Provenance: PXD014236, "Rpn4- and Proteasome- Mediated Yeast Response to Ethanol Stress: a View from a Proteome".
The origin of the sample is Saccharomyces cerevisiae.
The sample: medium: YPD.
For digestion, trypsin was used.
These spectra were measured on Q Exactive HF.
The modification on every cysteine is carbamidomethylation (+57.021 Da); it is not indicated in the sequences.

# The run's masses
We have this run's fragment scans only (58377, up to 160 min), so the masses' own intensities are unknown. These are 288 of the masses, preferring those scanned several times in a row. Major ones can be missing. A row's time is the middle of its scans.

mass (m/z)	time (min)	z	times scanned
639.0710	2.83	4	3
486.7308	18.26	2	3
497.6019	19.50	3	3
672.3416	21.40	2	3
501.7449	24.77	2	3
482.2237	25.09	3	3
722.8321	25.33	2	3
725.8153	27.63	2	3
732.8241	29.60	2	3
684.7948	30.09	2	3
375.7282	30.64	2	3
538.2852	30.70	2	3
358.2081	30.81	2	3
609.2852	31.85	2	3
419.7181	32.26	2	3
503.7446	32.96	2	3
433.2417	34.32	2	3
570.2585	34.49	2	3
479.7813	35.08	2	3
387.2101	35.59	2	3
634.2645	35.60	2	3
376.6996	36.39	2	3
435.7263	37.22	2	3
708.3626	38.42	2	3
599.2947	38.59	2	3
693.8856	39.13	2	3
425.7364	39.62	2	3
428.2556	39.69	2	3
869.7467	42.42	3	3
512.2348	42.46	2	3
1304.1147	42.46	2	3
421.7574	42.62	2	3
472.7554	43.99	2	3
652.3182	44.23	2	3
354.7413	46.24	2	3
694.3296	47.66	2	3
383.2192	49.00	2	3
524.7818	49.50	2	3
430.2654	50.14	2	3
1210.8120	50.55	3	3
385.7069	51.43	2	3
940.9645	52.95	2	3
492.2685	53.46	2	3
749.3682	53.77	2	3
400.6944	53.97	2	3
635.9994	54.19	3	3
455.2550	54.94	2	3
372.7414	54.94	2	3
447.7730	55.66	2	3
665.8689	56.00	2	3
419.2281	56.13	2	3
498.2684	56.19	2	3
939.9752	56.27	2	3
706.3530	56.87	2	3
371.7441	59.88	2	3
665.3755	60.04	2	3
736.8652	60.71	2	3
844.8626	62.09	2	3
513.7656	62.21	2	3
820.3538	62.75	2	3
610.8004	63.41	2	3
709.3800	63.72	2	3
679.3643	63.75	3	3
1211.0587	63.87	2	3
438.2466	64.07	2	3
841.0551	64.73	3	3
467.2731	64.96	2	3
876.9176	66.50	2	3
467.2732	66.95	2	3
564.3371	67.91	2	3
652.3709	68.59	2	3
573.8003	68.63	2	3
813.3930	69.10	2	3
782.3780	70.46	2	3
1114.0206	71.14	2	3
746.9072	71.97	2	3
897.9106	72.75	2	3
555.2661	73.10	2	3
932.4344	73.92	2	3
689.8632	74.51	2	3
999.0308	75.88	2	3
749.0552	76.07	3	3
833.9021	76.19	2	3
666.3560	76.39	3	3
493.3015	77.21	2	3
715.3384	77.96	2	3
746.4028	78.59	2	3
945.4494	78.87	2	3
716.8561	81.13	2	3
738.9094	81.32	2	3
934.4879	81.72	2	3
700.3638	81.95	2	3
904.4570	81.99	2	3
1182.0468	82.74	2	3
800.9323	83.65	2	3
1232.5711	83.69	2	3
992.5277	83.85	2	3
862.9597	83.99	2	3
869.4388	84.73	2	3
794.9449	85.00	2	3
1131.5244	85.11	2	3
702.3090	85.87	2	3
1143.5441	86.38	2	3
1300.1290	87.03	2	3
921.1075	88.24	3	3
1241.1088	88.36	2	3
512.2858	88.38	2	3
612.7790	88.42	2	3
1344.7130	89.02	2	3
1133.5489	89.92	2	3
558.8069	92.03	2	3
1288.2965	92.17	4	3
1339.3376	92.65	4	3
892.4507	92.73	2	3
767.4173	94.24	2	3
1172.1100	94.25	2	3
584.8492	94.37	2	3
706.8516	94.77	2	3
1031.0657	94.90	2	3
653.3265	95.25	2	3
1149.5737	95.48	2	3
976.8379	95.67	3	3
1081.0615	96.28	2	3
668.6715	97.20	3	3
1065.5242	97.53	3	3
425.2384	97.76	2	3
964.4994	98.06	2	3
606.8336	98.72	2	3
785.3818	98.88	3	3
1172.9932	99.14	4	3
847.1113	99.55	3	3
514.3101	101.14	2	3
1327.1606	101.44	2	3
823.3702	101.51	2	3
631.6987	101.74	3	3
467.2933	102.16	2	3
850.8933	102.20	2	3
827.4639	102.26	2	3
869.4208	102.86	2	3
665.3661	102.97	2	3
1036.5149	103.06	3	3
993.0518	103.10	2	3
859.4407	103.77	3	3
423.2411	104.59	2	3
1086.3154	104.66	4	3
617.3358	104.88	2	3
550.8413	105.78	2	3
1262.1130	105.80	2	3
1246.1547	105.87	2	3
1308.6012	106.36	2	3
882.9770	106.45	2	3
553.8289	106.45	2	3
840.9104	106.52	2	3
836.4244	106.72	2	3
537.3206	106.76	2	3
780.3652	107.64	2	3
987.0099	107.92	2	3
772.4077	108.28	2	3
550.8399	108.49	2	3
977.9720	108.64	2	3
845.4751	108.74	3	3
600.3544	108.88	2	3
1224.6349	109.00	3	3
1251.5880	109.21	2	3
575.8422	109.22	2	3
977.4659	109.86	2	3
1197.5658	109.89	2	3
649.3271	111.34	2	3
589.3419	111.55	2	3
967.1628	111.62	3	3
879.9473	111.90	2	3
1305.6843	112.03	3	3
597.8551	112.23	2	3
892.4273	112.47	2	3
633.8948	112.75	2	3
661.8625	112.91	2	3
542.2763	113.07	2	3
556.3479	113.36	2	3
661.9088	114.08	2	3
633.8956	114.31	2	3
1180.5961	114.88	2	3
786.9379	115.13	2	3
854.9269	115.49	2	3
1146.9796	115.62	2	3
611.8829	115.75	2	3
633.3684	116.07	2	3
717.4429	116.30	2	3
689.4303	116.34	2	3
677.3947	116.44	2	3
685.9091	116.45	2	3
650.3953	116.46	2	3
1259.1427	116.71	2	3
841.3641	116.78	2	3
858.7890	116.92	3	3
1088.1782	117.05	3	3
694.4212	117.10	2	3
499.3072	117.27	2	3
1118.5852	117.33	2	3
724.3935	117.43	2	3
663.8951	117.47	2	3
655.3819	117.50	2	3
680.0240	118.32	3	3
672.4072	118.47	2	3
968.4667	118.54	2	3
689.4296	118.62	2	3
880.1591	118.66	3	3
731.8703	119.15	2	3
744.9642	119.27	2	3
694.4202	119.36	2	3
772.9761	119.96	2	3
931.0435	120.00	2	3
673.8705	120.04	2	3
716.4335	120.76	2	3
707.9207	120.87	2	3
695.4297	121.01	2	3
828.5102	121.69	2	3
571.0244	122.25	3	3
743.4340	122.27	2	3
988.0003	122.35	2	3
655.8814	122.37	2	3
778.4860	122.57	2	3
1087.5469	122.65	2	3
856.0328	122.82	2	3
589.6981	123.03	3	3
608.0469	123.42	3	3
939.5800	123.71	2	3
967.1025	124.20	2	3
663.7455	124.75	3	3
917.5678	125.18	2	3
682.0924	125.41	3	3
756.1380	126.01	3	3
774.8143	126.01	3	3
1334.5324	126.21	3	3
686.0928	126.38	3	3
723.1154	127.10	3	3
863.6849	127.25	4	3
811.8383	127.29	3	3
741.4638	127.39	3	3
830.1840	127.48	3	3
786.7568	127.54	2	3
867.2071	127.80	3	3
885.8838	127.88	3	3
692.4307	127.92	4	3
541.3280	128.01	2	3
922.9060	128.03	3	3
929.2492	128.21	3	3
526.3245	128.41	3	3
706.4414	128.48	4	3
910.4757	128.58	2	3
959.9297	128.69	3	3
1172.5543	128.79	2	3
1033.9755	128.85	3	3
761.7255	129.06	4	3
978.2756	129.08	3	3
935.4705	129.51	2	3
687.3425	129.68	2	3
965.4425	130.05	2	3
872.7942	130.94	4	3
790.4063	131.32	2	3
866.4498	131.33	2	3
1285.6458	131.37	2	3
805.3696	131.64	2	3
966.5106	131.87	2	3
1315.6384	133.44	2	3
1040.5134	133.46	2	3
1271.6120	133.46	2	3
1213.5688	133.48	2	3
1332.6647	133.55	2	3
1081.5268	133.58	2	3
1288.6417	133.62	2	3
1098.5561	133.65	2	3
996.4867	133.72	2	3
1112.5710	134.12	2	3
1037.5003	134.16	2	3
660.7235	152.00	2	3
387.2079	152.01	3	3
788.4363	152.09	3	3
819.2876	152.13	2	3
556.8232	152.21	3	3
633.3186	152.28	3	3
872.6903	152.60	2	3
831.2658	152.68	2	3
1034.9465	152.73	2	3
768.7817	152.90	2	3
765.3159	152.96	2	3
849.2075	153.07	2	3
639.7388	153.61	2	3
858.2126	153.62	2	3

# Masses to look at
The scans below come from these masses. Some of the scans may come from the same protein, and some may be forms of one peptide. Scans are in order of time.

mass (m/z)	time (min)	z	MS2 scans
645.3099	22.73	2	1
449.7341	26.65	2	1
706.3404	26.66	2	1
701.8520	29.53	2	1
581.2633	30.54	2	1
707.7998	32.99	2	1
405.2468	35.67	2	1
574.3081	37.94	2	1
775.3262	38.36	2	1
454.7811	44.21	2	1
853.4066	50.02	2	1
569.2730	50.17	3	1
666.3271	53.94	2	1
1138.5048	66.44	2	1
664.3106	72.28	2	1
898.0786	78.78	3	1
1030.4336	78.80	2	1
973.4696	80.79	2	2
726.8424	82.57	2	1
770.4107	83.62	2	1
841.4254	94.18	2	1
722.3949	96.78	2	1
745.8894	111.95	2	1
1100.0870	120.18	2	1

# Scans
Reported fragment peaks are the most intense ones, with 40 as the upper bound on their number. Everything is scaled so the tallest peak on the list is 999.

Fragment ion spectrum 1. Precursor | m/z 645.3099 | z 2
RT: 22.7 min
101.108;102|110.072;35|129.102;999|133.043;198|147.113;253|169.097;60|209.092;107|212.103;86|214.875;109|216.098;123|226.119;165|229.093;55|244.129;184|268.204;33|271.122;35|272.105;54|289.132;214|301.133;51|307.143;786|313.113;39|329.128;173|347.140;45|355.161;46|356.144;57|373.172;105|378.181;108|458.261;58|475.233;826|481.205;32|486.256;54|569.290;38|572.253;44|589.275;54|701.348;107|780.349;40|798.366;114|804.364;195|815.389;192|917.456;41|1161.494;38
Best match: KDELTNNPACK (confidence 99%)
Peak identities:
m/z 147.113: y_1+
m/z 307.143: y_2+
m/z 378.181: y_3+
m/z 475.233: y_4+
m/z 589.275: y_5+
m/z 804.364: y_7+
m/z 917.456: y_8+
m/z 244.129: b_2+
m/z 373.172: b_3+
m/z 486.256: b_4+
m/z 701.348: b_6+
m/z 815.389: b_7+
m/z 572.253: b_10++
m/z 129.102: y_1-H2O+
m/z 289.132: y_2-H2O+
m/z 226.119: b_2-H2O+
m/z 355.161: b_3-H2O+
m/z 356.144: b_3-NH3+
m/z 569.290: b_5-H2O+
m/z 798.366: b_7-NH3+
m/z 101.108: a_1+
m/z 458.261: a_4+
m/z 169.097: internal PA
m/z 212.103: internal NP
m/z 216.098: internal TN
m/z 229.093: internal NN
m/z 329.128: internal PAC
m/z 133.043: Imm-C(cam)

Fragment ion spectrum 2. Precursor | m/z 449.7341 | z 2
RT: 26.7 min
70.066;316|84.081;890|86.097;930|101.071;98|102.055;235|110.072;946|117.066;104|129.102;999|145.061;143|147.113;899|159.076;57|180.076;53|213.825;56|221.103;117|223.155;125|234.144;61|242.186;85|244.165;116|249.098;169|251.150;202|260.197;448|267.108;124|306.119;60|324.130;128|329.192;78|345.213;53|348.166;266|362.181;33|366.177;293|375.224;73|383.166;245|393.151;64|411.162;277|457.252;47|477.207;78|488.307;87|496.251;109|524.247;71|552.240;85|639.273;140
Best match: SGEHLDLK (confidence 99%)
Peak identities:
m/z 147.113: y_1+
m/z 260.197: y_2+
m/z 375.224: y_3+
m/z 488.307: y_4+
m/z 145.061: b_2+
m/z 411.162: b_4+
m/z 524.247: b_5+
m/z 639.273: b_6+
m/z 129.102: y_1-H2O+
m/z 242.186: y_2-H2O+
m/z 393.151: b_4-H2O+
m/z 117.066: a_2+
m/z 383.166: a_4+
m/z 496.251: a_5+
m/z 223.155: internal HL-CO
m/z 249.098: internal EH-H2O
m/z 251.150: internal HL
m/z 267.108: internal EH
m/z 306.119: internal GEH-H2O
m/z 324.130: internal GEH
m/z 366.177: internal HLD
m/z 84.081: Imm-K-NH3
m/z 86.097: Imm-L/I
m/z 102.055: Imm-E
m/z 110.072: Imm-H

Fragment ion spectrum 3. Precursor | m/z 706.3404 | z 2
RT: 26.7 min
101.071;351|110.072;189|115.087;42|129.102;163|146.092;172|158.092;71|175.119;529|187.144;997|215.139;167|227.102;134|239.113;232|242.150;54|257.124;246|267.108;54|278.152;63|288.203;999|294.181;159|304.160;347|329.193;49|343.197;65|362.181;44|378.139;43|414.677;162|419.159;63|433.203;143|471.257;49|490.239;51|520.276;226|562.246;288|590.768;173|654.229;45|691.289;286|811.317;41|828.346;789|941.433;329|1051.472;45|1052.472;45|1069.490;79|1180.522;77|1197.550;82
Best match: TIQQIHEEEER (confidence 99%)
Peak identities:
m/z 175.119: y_1+
m/z 304.160: y_2+
m/z 433.203: y_3+
m/z 562.246: y_4+
m/z 691.289: y_5+
m/z 828.346: y_6+
m/z 414.677: y_6++
m/z 941.433: y_7+
m/z 1069.490: y_8+
m/z 1197.550: y_9+
m/z 215.139: b_2+
m/z 343.197: b_3+
m/z 471.257: b_4+
m/z 158.092: y_1-NH3+
m/z 811.317: y_6-NH3+
m/z 1051.472: y_8-H2O+
m/z 1052.472: y_8-NH3+
m/z 1180.522: y_9-NH3+
m/z 590.768: y_9-NH3++
m/z 187.144: a_2+
m/z 239.113: internal HE-CO
m/z 242.150: internal IQ
m/z 257.124: internal QQ
m/z 267.108: internal HE
m/z 101.071: Imm-Q
m/z 110.072: Imm-H

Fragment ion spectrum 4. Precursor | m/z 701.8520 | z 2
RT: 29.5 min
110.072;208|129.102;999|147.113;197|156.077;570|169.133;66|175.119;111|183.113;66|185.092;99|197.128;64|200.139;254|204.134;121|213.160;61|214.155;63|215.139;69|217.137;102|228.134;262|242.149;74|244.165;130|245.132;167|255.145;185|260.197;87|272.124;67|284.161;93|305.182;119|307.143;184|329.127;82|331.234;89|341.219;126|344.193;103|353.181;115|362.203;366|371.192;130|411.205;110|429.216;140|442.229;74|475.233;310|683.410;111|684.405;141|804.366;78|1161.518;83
Against scan 1, this peptide measures about 113.08 Da heavier. The peaks in common include that scan's y_1+, y_2+, y_4+ and y_7+.
Best match: IKDELTNNPACK (confidence 90%)
Peak identities:
m/z 147.113: y_1+
m/z 307.143: y_2+
m/z 475.233: y_4+
m/z 804.366: y_7+
m/z 1161.518: y_10+
m/z 129.102: y_1-H2O+

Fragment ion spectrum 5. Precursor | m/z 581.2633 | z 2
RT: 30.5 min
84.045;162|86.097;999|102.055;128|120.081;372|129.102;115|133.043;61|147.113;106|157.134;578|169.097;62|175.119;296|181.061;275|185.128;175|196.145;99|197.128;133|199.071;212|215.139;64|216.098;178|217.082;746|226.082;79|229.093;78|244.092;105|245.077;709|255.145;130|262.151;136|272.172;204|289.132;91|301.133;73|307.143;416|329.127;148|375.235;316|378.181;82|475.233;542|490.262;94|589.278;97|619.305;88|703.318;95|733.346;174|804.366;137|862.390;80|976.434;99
Relative to scan 1, the neutral mass is about 128.09 Da lighter. Shared peaks include that scan's y_1+, y_2+, y_3+, y_4+, y_5+ and y_7+. Shifted by that mass: scan 1's b_3+ to 245.077 (b_2+ here).
Best match: DELTNNPACK (confidence 99%)
Peak identities:
m/z 147.113: y_1+
m/z 307.143: y_2+
m/z 378.181: y_3+
m/z 475.233: y_4+
m/z 589.278: y_5+
m/z 703.318: y_6+
m/z 804.366: y_7+
m/z 245.077: b_2+
m/z 129.102: y_1-H2O+
m/z 289.132: y_2-H2O+
m/z 217.082: a_2+
m/z 169.097: internal PA
m/z 197.128: internal LT-H2O
m/z 215.139: internal LT
m/z 216.098: internal TN
m/z 229.093: internal NN
m/z 329.127: internal PAC
m/z 84.045: Imm-E-H2O
m/z 86.097: Imm-L/I
m/z 102.055: Imm-E
m/z 133.043: Imm-C(cam)

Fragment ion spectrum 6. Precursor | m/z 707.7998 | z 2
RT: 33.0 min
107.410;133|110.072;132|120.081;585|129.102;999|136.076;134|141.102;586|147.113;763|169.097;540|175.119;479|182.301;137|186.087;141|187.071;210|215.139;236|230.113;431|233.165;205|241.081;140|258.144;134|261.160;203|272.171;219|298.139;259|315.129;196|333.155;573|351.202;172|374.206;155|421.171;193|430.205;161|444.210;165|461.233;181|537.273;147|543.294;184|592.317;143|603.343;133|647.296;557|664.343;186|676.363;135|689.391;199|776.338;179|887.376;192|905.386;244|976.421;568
Best match: [-17.0265]-QETPAEEGEQGEK (confidence 98%)
Peak identities:
m/z 147.113: y_1+
m/z 461.233: y_4+
m/z 647.296: y_6+
m/z 776.338: y_7+
m/z 905.386: y_8+
m/z 976.421: y_9+
m/z 241.081: b_2+
m/z 129.102: y_1-H2O+
m/z 258.144: y_2-H2O+
m/z 444.210: y_4-NH3+
m/z 887.376: y_8-H2O+
m/z 421.171: b_4-H2O+
m/z 298.139: internal PAE
m/z 315.129: internal GEQ

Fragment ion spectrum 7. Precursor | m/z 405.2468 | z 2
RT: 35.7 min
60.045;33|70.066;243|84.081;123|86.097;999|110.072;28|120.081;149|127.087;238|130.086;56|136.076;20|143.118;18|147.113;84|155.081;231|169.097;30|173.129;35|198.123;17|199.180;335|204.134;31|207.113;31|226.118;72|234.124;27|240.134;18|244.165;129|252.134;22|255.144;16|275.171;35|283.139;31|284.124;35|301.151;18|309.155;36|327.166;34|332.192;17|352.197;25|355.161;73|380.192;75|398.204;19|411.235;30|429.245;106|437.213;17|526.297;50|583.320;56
Best match: LIGPPGAGK (confidence 98%)
Peak identities:
m/z 147.113: y_1+
m/z 204.134: y_2+
m/z 275.171: y_3+
m/z 332.192: y_4+
m/z 429.245: y_5+
m/z 526.297: y_6+
m/z 583.320: y_7+
m/z 130.086: y_1-NH3+
m/z 199.180: a_2+
m/z 127.087: internal GP-CO
m/z 155.081: internal GP
m/z 226.118: internal PGA
m/z 252.134: internal GPP
m/z 283.139: internal PGAG
m/z 309.155: internal GPPG
m/z 380.192: internal PPGAG
m/z 70.066: Imm-P
m/z 84.081: Imm-K-NH3
m/z 86.097: Imm-L/I

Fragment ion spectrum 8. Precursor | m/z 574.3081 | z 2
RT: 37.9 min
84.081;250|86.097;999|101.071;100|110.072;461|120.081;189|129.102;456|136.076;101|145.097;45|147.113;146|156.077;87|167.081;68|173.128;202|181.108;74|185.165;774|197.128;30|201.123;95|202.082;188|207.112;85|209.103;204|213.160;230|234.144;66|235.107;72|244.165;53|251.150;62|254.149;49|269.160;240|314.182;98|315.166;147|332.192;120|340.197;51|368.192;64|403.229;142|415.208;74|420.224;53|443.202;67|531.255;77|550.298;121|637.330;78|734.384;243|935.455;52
Best match: VISNPSFAQGK (confidence 99%)
Peak identities:
m/z 147.113: y_1+
m/z 332.192: y_3+
m/z 403.229: y_4+
m/z 550.298: y_5+
m/z 637.330: y_6+
m/z 734.384: y_7+
m/z 935.455: y_9+
m/z 213.160: b_2+
m/z 129.102: y_1-H2O+
m/z 314.182: y_3-H2O+
m/z 315.166: y_3-NH3+
m/z 185.165: a_2+
m/z 173.128: internal IS-CO
m/z 201.123: internal IS
m/z 202.082: internal SN
m/z 207.112: internal SF-CO
m/z 235.107: internal SF
m/z 531.255: internal PSFAQ
m/z 84.081: Imm-K-NH3
m/z 86.097: Imm-L/I
m/z 101.071: Imm-Q
m/z 120.081: Imm-F

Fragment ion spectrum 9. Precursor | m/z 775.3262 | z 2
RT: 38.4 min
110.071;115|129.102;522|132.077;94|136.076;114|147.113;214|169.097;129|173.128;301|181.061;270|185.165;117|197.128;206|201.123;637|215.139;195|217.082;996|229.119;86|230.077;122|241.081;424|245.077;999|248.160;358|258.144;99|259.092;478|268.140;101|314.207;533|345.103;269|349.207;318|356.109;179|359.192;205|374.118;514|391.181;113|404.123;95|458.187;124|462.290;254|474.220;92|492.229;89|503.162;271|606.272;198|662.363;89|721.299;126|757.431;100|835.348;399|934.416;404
Best match: DEEEIVNDNDETK (confidence 99%)
Peak identities:
m/z 147.113: y_1+
m/z 248.160: y_2+
m/z 492.229: y_4+
m/z 606.272: y_5+
m/z 721.299: y_6+
m/z 835.348: y_7+
m/z 934.416: y_8+
m/z 245.077: b_2+
m/z 374.118: b_3+
m/z 503.162: b_4+
m/z 129.102: y_1-H2O+
m/z 359.192: y_3-H2O+
m/z 474.220: y_4-H2O+
m/z 356.109: b_3-H2O+
m/z 217.082: a_2+
m/z 230.077: internal ND
m/z 241.081: internal EE-H2O
m/z 259.092: internal EE
m/z 345.103: internal DND

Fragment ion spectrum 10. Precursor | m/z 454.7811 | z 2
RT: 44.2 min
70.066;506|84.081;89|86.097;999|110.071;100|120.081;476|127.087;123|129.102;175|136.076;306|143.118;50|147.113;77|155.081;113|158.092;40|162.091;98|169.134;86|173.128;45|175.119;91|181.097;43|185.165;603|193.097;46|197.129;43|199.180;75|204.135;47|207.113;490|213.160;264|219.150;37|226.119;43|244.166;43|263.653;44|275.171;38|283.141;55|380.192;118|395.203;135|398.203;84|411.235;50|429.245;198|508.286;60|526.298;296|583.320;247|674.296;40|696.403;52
Against scan 7, the neutral mass is about 99.07 Da heavier. Recurring here: that scan's y_1+, y_2+, y_3+, y_5+, y_6+ and y_7+.
Best match: VLIGPPGAGK (confidence 99%)
Peak identities:
m/z 147.113: y_1+
m/z 204.135: y_2+
m/z 275.171: y_3+
m/z 429.245: y_5+
m/z 526.298: y_6+
m/z 263.653: y_6++
m/z 583.320: y_7+
m/z 696.403: y_8+
m/z 213.160: b_2+
m/z 129.102: y_1-H2O+
m/z 185.165: a_2+
m/z 127.087: internal GP-CO
m/z 155.081: internal GP
m/z 226.119: internal PGA
m/z 283.141: internal PGAG
m/z 380.192: internal PPGAG
m/z 70.066: Imm-P
m/z 84.081: Imm-K-NH3
m/z 86.097: Imm-L/I

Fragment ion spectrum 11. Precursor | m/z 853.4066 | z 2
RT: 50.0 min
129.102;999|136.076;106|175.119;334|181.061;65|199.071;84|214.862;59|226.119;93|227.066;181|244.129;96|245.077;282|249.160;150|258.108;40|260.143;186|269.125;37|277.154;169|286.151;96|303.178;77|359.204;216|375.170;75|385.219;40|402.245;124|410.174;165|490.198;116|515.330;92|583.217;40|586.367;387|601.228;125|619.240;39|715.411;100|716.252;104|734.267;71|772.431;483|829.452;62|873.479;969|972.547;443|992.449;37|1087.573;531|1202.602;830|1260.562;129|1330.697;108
Best match: EDMKDDVTGEALVQR (confidence 99%)
Peak identities:
m/z 175.119: y_1+
m/z 303.178: y_2+
m/z 402.245: y_3+
m/z 515.330: y_4+
m/z 586.367: y_5+
m/z 715.411: y_6+
m/z 772.431: y_7+
m/z 873.479: y_8+
m/z 972.547: y_9+
m/z 1087.573: y_10+
m/z 1202.602: y_11+
m/z 1330.697: y_12+
m/z 245.077: b_2+
m/z 619.240: b_5+
m/z 734.267: b_6+
m/z 286.151: y_2-NH3+
m/z 385.219: y_3-NH3+
m/z 227.066: b_2-H2O+
m/z 601.228: b_5-H2O+
m/z 716.252: b_6-H2O+
m/z 244.129: internal KD
m/z 258.108: internal GEA
m/z 260.143: internal MK
m/z 375.170: internal DMK
m/z 490.198: internal DMKD

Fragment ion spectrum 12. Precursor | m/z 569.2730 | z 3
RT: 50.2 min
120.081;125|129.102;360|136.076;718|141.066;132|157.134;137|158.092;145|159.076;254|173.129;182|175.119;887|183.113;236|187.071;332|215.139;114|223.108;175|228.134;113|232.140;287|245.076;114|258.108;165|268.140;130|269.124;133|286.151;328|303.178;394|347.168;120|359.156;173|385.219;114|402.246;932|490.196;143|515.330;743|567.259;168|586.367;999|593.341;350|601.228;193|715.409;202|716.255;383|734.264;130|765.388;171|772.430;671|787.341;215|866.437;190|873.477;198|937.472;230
The same neutral mass as scan 11, in a different charge state and at about the same time. The peaks in common include that scan's y_1+, y_2+, y_3+, y_4+, y_5+, y_6+, y_7+ and y_8+.
Best match: EDMKDDVTGEALVQR (confidence 99%)
Peak identities:
m/z 175.119: y_1+
m/z 303.178: y_2+
m/z 402.246: y_3+
m/z 515.330: y_4+
m/z 586.367: y_5+
m/z 715.409: y_6+
m/z 772.430: y_7+
m/z 873.477: y_8+
m/z 245.076: b_2+
m/z 734.264: b_6+
m/z 158.092: y_1-NH3+
m/z 286.151: y_2-NH3+
m/z 385.219: y_3-NH3+
m/z 601.228: b_5-H2O+
m/z 716.255: b_6-H2O+
m/z 141.066: internal TG-H2O
m/z 159.076: internal TG
m/z 187.071: internal GE
m/z 228.134: internal VQ
m/z 258.108: internal GEA
m/z 359.156: internal KDD
m/z 490.196: internal DMKD

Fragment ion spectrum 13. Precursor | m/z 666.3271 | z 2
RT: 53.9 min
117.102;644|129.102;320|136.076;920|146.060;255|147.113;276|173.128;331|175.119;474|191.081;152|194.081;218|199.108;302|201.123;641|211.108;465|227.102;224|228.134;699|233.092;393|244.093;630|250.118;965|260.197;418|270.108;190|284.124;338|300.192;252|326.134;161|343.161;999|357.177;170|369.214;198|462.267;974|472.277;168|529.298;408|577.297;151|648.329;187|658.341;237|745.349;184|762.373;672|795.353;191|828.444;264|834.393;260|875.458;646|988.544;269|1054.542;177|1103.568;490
Best match: NYPEGIEGPDIK (confidence 99%)
Peak identities:
m/z 147.113: y_1+
m/z 260.197: y_2+
m/z 472.277: y_4+
m/z 529.298: y_5+
m/z 658.341: y_6+
m/z 828.444: y_8+
m/z 1054.542: y_10+
m/z 129.102: y_1-H2O+
m/z 250.118: a_2+
m/z 270.108: internal GPD
m/z 284.124: internal PEG
m/z 357.177: internal GIEG
m/z 136.076: Imm-Y

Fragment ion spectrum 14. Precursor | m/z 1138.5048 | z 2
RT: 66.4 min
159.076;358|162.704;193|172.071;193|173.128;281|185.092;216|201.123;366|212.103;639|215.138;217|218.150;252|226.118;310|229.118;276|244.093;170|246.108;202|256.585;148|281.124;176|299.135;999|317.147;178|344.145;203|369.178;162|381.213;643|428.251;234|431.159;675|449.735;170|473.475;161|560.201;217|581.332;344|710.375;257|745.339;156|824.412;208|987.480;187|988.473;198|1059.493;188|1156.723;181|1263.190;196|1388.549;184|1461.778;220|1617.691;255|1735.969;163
Best match: ASASIDNPSMDEAYNESLYAK (confidence 90%)
Peak identities:
m/z 218.150: y_2+
m/z 381.213: y_3+
m/z 581.332: y_5+
m/z 710.375: y_6+
m/z 824.412: y_7+
m/z 987.480: y_8+
m/z 1617.691: y_14+
m/z 159.076: b_2+
m/z 317.147: b_4+
m/z 201.123: y_2-NH3+
m/z 212.103: b_3-H2O+
m/z 299.135: b_4-H2O+
m/z 185.092: internal PS
m/z 229.118: internal ID
m/z 244.093: internal NE
m/z 246.108: internal SAS
m/z 431.159: internal PSMD
m/z 560.201: internal PSMDE

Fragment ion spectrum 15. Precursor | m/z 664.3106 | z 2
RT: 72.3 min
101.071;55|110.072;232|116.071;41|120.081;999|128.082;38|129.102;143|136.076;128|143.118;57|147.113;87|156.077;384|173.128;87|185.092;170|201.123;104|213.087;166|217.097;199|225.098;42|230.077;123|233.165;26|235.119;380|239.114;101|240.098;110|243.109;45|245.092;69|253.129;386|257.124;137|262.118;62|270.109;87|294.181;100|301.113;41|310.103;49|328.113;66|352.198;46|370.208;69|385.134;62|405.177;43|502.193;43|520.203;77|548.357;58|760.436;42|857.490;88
Best match: DPDGYSIEVVPH (confidence 99%)
Peak identities:
m/z 156.077: y_1+
m/z 253.129: y_2+
m/z 352.198: y_3+
m/z 213.087: b_2+
m/z 328.113: b_3+
m/z 385.134: b_4+
m/z 235.119: y_2-H2O+
m/z 310.103: b_3-H2O+
m/z 185.092: a_2+
m/z 270.109: internal PDG
m/z 520.203: internal PDGYS
m/z 110.072: Imm-H
m/z 136.076: Imm-Y

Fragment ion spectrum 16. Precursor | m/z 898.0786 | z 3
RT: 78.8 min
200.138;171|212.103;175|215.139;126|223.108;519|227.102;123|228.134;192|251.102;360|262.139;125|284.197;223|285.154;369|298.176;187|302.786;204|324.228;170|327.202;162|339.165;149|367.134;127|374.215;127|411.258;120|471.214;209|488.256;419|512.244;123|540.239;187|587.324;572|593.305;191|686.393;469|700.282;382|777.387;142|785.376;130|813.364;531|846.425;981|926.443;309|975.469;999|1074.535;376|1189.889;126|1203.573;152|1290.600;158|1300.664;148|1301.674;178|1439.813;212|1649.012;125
Best match: FWHNDIICTTNSEVECVVNAQR (confidence 99%)
Peak identities:
m/z 374.215: y_3+
m/z 488.256: y_4+
m/z 587.324: y_5+
m/z 686.393: y_6+
m/z 846.425: y_7+
m/z 975.469: y_8+
m/z 1074.535: y_9+
m/z 1203.573: y_10+
m/z 1290.600: y_11+
m/z 471.214: b_3+
m/z 700.282: b_5+
m/z 813.364: b_6+
m/z 926.443: b_7+
m/z 227.102: b_3-H2O++
m/z 785.376: a_6+
m/z 285.154: internal VNA
m/z 367.134: internal HND

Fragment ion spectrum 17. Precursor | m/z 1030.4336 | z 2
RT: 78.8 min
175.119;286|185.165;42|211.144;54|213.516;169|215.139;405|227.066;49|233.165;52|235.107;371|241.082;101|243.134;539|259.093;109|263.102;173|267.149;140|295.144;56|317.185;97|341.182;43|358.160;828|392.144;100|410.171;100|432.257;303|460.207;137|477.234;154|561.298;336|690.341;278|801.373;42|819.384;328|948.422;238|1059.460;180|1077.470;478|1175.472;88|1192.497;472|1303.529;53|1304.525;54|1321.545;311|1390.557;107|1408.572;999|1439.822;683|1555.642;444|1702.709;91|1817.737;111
Best match: LEDFFSEDEEEEESGLR (confidence 99%)
Peak identities:
m/z 175.119: y_1+
m/z 432.257: y_4+
m/z 561.298: y_5+
m/z 690.341: y_6+
m/z 819.384: y_7+
m/z 948.422: y_8+
m/z 1077.470: y_9+
m/z 1192.497: y_10+
m/z 1321.545: y_11+
m/z 1408.572: y_12+
m/z 1555.642: y_13+
m/z 1702.709: y_14+
m/z 1817.737: y_15+
m/z 243.134: b_2+
m/z 358.160: b_3+
m/z 801.373: y_7-H2O+
m/z 1059.460: y_9-H2O+
m/z 1175.472: y_10-NH3+
m/z 1303.529: y_11-H2O+
m/z 1390.557: y_12-H2O+
m/z 215.139: a_2+
m/z 235.107: internal FS
m/z 241.082: internal EE-H2O
m/z 259.093: internal EE
m/z 263.102: internal DF
m/z 267.149: internal FF-CO
m/z 295.144: internal FF
m/z 392.144: internal EDF
m/z 410.171: internal DFF
m/z 1304.525: y_11-H2O+ 13C

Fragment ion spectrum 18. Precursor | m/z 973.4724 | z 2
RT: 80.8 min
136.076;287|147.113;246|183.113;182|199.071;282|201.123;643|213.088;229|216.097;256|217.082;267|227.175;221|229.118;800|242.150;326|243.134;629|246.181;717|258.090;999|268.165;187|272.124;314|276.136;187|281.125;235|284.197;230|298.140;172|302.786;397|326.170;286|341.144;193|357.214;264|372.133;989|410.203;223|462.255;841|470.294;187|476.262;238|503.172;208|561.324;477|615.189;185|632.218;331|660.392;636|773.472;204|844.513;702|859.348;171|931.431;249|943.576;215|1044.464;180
Best match: NEPCNMEQVAIVVSEVK (confidence 99%)
Peak identities:
m/z 147.113: y_1+
m/z 246.181: y_2+
m/z 462.255: y_4+
m/z 561.324: y_5+
m/z 660.392: y_6+
m/z 773.472: y_7+
m/z 844.513: y_8+
m/z 943.576: y_9+
m/z 341.144: b_3+
m/z 357.214: y_3-H2O+
m/z 216.097: a_2+
m/z 284.197: internal VAI
m/z 372.133: internal PCN
m/z 503.172: internal PCNM
m/z 632.218: internal PCNME

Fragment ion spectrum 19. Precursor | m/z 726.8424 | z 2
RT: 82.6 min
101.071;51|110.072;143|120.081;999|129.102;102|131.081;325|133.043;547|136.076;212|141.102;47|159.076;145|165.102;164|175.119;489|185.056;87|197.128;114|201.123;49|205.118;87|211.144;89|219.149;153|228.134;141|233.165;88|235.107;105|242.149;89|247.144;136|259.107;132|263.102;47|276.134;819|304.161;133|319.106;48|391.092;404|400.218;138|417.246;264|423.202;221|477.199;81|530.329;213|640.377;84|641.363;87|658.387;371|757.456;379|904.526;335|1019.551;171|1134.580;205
Best match: SACDDFVQILER (confidence 99%)
Peak identities:
m/z 175.119: y_1+
m/z 304.161: y_2+
m/z 417.246: y_3+
m/z 530.329: y_4+
m/z 658.387: y_5+
m/z 757.456: y_6+
m/z 904.526: y_7+
m/z 1019.551: y_8+
m/z 1134.580: y_9+
m/z 159.076: b_2+
m/z 319.106: b_3+
m/z 400.218: y_3-NH3+
m/z 640.377: y_5-H2O+
m/z 641.363: y_5-NH3+
m/z 131.081: a_2+
m/z 219.149: internal FV-CO
m/z 228.134: internal VQ
m/z 235.107: internal DF-CO
m/z 242.149: internal QI
m/z 247.144: internal FV
m/z 263.102: internal DF
m/z 391.092: internal CDD
m/z 477.199: internal DDFV
m/z 101.071: Imm-Q
m/z 120.081: Imm-F
m/z 133.043: Imm-C(cam)

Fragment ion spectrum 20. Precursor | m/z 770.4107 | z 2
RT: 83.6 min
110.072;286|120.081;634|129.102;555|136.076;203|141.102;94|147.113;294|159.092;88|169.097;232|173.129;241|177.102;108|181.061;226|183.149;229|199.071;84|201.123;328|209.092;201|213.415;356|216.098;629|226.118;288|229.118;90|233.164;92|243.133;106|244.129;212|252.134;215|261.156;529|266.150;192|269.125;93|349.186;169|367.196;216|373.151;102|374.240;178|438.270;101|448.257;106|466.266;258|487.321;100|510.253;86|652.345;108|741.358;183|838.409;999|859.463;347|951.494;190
Best match: SQPPATVWADILNK (confidence 90%)
Peak identities:
m/z 147.113: y_1+
m/z 261.156: y_2+
m/z 374.240: y_3+
m/z 487.321: y_4+
m/z 859.463: y_7+
m/z 216.098: b_2+
m/z 129.102: y_1-H2O+
m/z 244.129: y_2-NH3+
m/z 199.071: b_2-NH3+
m/z 266.150: internal PPA
m/z 367.196: internal PPAT
m/z 373.151: internal WAD
m/z 466.266: internal PPATV
m/z 652.345: internal PPATVW
m/z 159.092: Imm-W

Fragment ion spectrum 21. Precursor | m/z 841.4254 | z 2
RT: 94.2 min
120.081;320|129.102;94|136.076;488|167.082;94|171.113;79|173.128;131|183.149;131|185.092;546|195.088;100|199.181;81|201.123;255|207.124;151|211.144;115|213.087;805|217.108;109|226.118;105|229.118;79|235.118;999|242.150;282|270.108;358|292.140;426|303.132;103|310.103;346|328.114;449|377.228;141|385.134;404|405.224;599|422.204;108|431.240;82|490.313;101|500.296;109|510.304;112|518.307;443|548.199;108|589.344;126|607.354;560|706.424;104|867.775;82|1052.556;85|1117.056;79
Compared with scan 15, the neutral mass is about 354.23 Da heavier. The peaks in common include scan 15's b_2+, b_3+ and b_4+. Moved by the same mass: that scan's y_1+ to 510.304 (y_5+ here), y_2+ to 607.354 (y_6+ here), y_3+ to 706.424 (y_7+ here).
Best match: DPDGYSIEVVPHGLIA (confidence 90%)
Peak identities:
m/z 510.304: y_5+
m/z 607.354: y_6+
m/z 706.424: y_7+
m/z 213.087: b_2+
m/z 328.114: b_3+
m/z 385.134: b_4+
m/z 548.199: b_5+
m/z 310.103: b_3-H2O+
m/z 185.092: a_2+
m/z 270.108: internal PDG
m/z 292.140: internal PHG
m/z 405.224: internal PHGL
m/z 518.307: internal PHGLI
m/z 136.076: Imm-Y

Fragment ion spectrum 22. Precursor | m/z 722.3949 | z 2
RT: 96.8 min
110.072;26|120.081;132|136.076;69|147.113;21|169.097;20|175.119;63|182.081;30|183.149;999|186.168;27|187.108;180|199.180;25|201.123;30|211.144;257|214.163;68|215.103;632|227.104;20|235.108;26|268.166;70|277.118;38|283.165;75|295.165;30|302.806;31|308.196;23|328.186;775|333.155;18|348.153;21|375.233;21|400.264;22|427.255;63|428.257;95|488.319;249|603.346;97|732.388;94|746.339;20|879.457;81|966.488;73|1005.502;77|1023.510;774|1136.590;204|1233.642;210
Best match: PLPIGSFEDLISR (confidence 99%)
Peak identities:
m/z 175.119: y_1+
m/z 375.233: y_3+
m/z 488.319: y_4+
m/z 603.346: y_5+
m/z 732.388: y_6+
m/z 879.457: y_7+
m/z 966.488: y_8+
m/z 1023.510: y_9+
m/z 1136.590: y_10+
m/z 1233.642: y_11+
m/z 211.144: b_2+
m/z 308.196: b_3+
m/z 1005.502: y_9-H2O+
m/z 183.149: a_2+
m/z 201.123: internal IS
m/z 235.108: internal SF
m/z 268.166: internal PIG
m/z 277.118: internal FE
m/z 120.081: Imm-F

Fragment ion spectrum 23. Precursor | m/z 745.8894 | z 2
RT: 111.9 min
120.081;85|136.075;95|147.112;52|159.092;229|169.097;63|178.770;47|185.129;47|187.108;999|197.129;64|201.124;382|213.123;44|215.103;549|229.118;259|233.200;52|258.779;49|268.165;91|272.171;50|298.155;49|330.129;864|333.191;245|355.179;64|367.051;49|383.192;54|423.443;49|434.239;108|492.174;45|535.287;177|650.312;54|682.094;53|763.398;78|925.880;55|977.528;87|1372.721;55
Best match: DVDLATLIDTTWK (confidence 99%)
Peak identities:
m/z 147.112: y_1+
m/z 333.191: y_2+
m/z 434.239: y_3+
m/z 535.287: y_4+
m/z 650.312: y_5+
m/z 763.398: y_6+
m/z 977.528: y_8+
m/z 215.103: b_2+
m/z 330.129: b_3+
m/z 187.108: a_2+
m/z 185.129: internal LA
m/z 201.124: internal DL-CO
m/z 229.118: internal DL
m/z 159.092: Imm-W

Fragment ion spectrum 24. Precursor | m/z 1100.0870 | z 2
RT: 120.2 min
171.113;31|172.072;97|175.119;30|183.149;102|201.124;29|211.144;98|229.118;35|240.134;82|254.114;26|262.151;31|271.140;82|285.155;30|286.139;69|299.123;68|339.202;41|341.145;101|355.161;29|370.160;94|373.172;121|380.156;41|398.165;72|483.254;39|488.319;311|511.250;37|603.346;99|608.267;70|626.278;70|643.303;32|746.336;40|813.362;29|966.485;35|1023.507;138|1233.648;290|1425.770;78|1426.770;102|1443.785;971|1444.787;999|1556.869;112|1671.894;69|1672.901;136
Compared with scan 22, the neutral mass is about 755.38 Da heavier. Shared peaks include that scan's y_1+, y_4+, y_5+, y_8+, y_9+ and y_11+.
Best match: GNVSGIDIPLPIGSFEDLISR (confidence 98%)
Peak identities:
m/z 175.119: y_1+
m/z 262.151: y_2+
m/z 488.319: y_4+
m/z 603.346: y_5+
m/z 966.485: y_8+
m/z 1023.507: y_9+
m/z 1233.648: y_11+
m/z 1443.785: y_13+
m/z 1556.869: y_14+
m/z 1671.894: y_15+
m/z 172.072: b_2+
m/z 271.140: b_3+
m/z 643.303: b_7+
m/z 1425.770: y_13-H2O+
m/z 1426.770: y_13-NH3+
m/z 254.114: b_3-NH3+
m/z 341.145: b_4-NH3+
m/z 398.165: b_5-NH3+
m/z 511.250: b_6-NH3+
m/z 626.278: b_7-NH3+
m/z 171.113: internal GI
m/z 183.149: internal IP-CO
m/z 201.124: internal IS
m/z 211.144: internal IP
m/z 229.118: internal ID
m/z 286.139: internal GID
m/z 373.172: internal SGID
m/z 1444.787: y_13+ 13C
m/z 1672.901: y_15+ 13C

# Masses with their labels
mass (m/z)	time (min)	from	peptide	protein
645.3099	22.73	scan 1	KDELTNNPACK	ADK1
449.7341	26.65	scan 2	SGEHLDLK	TIF4631
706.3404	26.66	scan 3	TIQQIHEEEER	TIF4631
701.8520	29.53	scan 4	IKDELTNNPACK	ADK1
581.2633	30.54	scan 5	DELTNNPACK	ADK1
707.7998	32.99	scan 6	[-17.0265]-QETPAEEGEQGEK	TIF4631
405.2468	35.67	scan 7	LIGPPGAGK	ADK1
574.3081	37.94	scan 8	VISNPSFAQGK	YBL055C
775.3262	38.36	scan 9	DEEEIVNDNDETK	SPT6
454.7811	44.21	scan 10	VLIGPPGAGK	ADK1
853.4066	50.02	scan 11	EDMKDDVTGEALVQR	ADK1
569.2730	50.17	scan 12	EDMKDDVTGEALVQR	ADK1
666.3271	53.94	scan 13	NYPEGIEGPDIK	TIF4631
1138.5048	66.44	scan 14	ASASIDNPSMDEAYNESLYAK	YBL055C
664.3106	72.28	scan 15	DPDGYSIEVVPH	GLO1
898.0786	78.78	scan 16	FWHNDIICTTNSEVECVVNAQR	SPT6
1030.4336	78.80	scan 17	LEDFFSEDEEEEESGLR	SPT6
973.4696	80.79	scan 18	NEPCNMEQVAIVVSEVK	YBL055C
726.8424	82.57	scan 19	SACDDFVQILER	YBL055C
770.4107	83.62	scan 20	SQPPATVWADILNK	ADK1
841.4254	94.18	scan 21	DPDGYSIEVVPHGLIA	GLO1
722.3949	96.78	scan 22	PLPIGSFEDLISR	ROK1
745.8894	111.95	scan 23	DVDLATLIDTTWK	YBL055C
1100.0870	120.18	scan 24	GNVSGIDIPLPIGSFEDLISR	ROK1

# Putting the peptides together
- Scans 1, 4, 5, 7, 10, 11, 12 and 20: 7 peptides of Adenylate kinase (ADK1, P07170). These scans cover residues 10-19, 74-85, 153-167 and 205-218 of its 222 residues.
- Scans 2, 3, 6 and 13: 4 peptides of Eukaryotic initiation factor 4F subunit p150 (TIF4631, P39935). These scans cover residues 140-147, 274-286, 431-442 and 863-873 of its 952 residues.
- Scans 8, 14, 18, 19 and 23: 5 peptides of Deoxyribonuclease Tat-D (YBL055C, P34220). These scans cover residues 130-161, 229-240 and 381-410 of its 418 residues.
- Scans 9, 16 and 17: 3 peptides of Transcription elongation factor SPT6 (SPT6, P23615). These scans cover residues 13-25, 150-166 and 1145-1166 of its 1451 residues.
- Scans 15 and 21: 2 peptides of Glyoxalase I (GLO1, P50107). These scans cover residues 311-326 of its 326 residues.
- Scans 22 and 24: 2 peptides of ATP-dependent RNA helicase ROK1 (ROK1, P45818). These scans cover residues 106-126 of its 564 residues.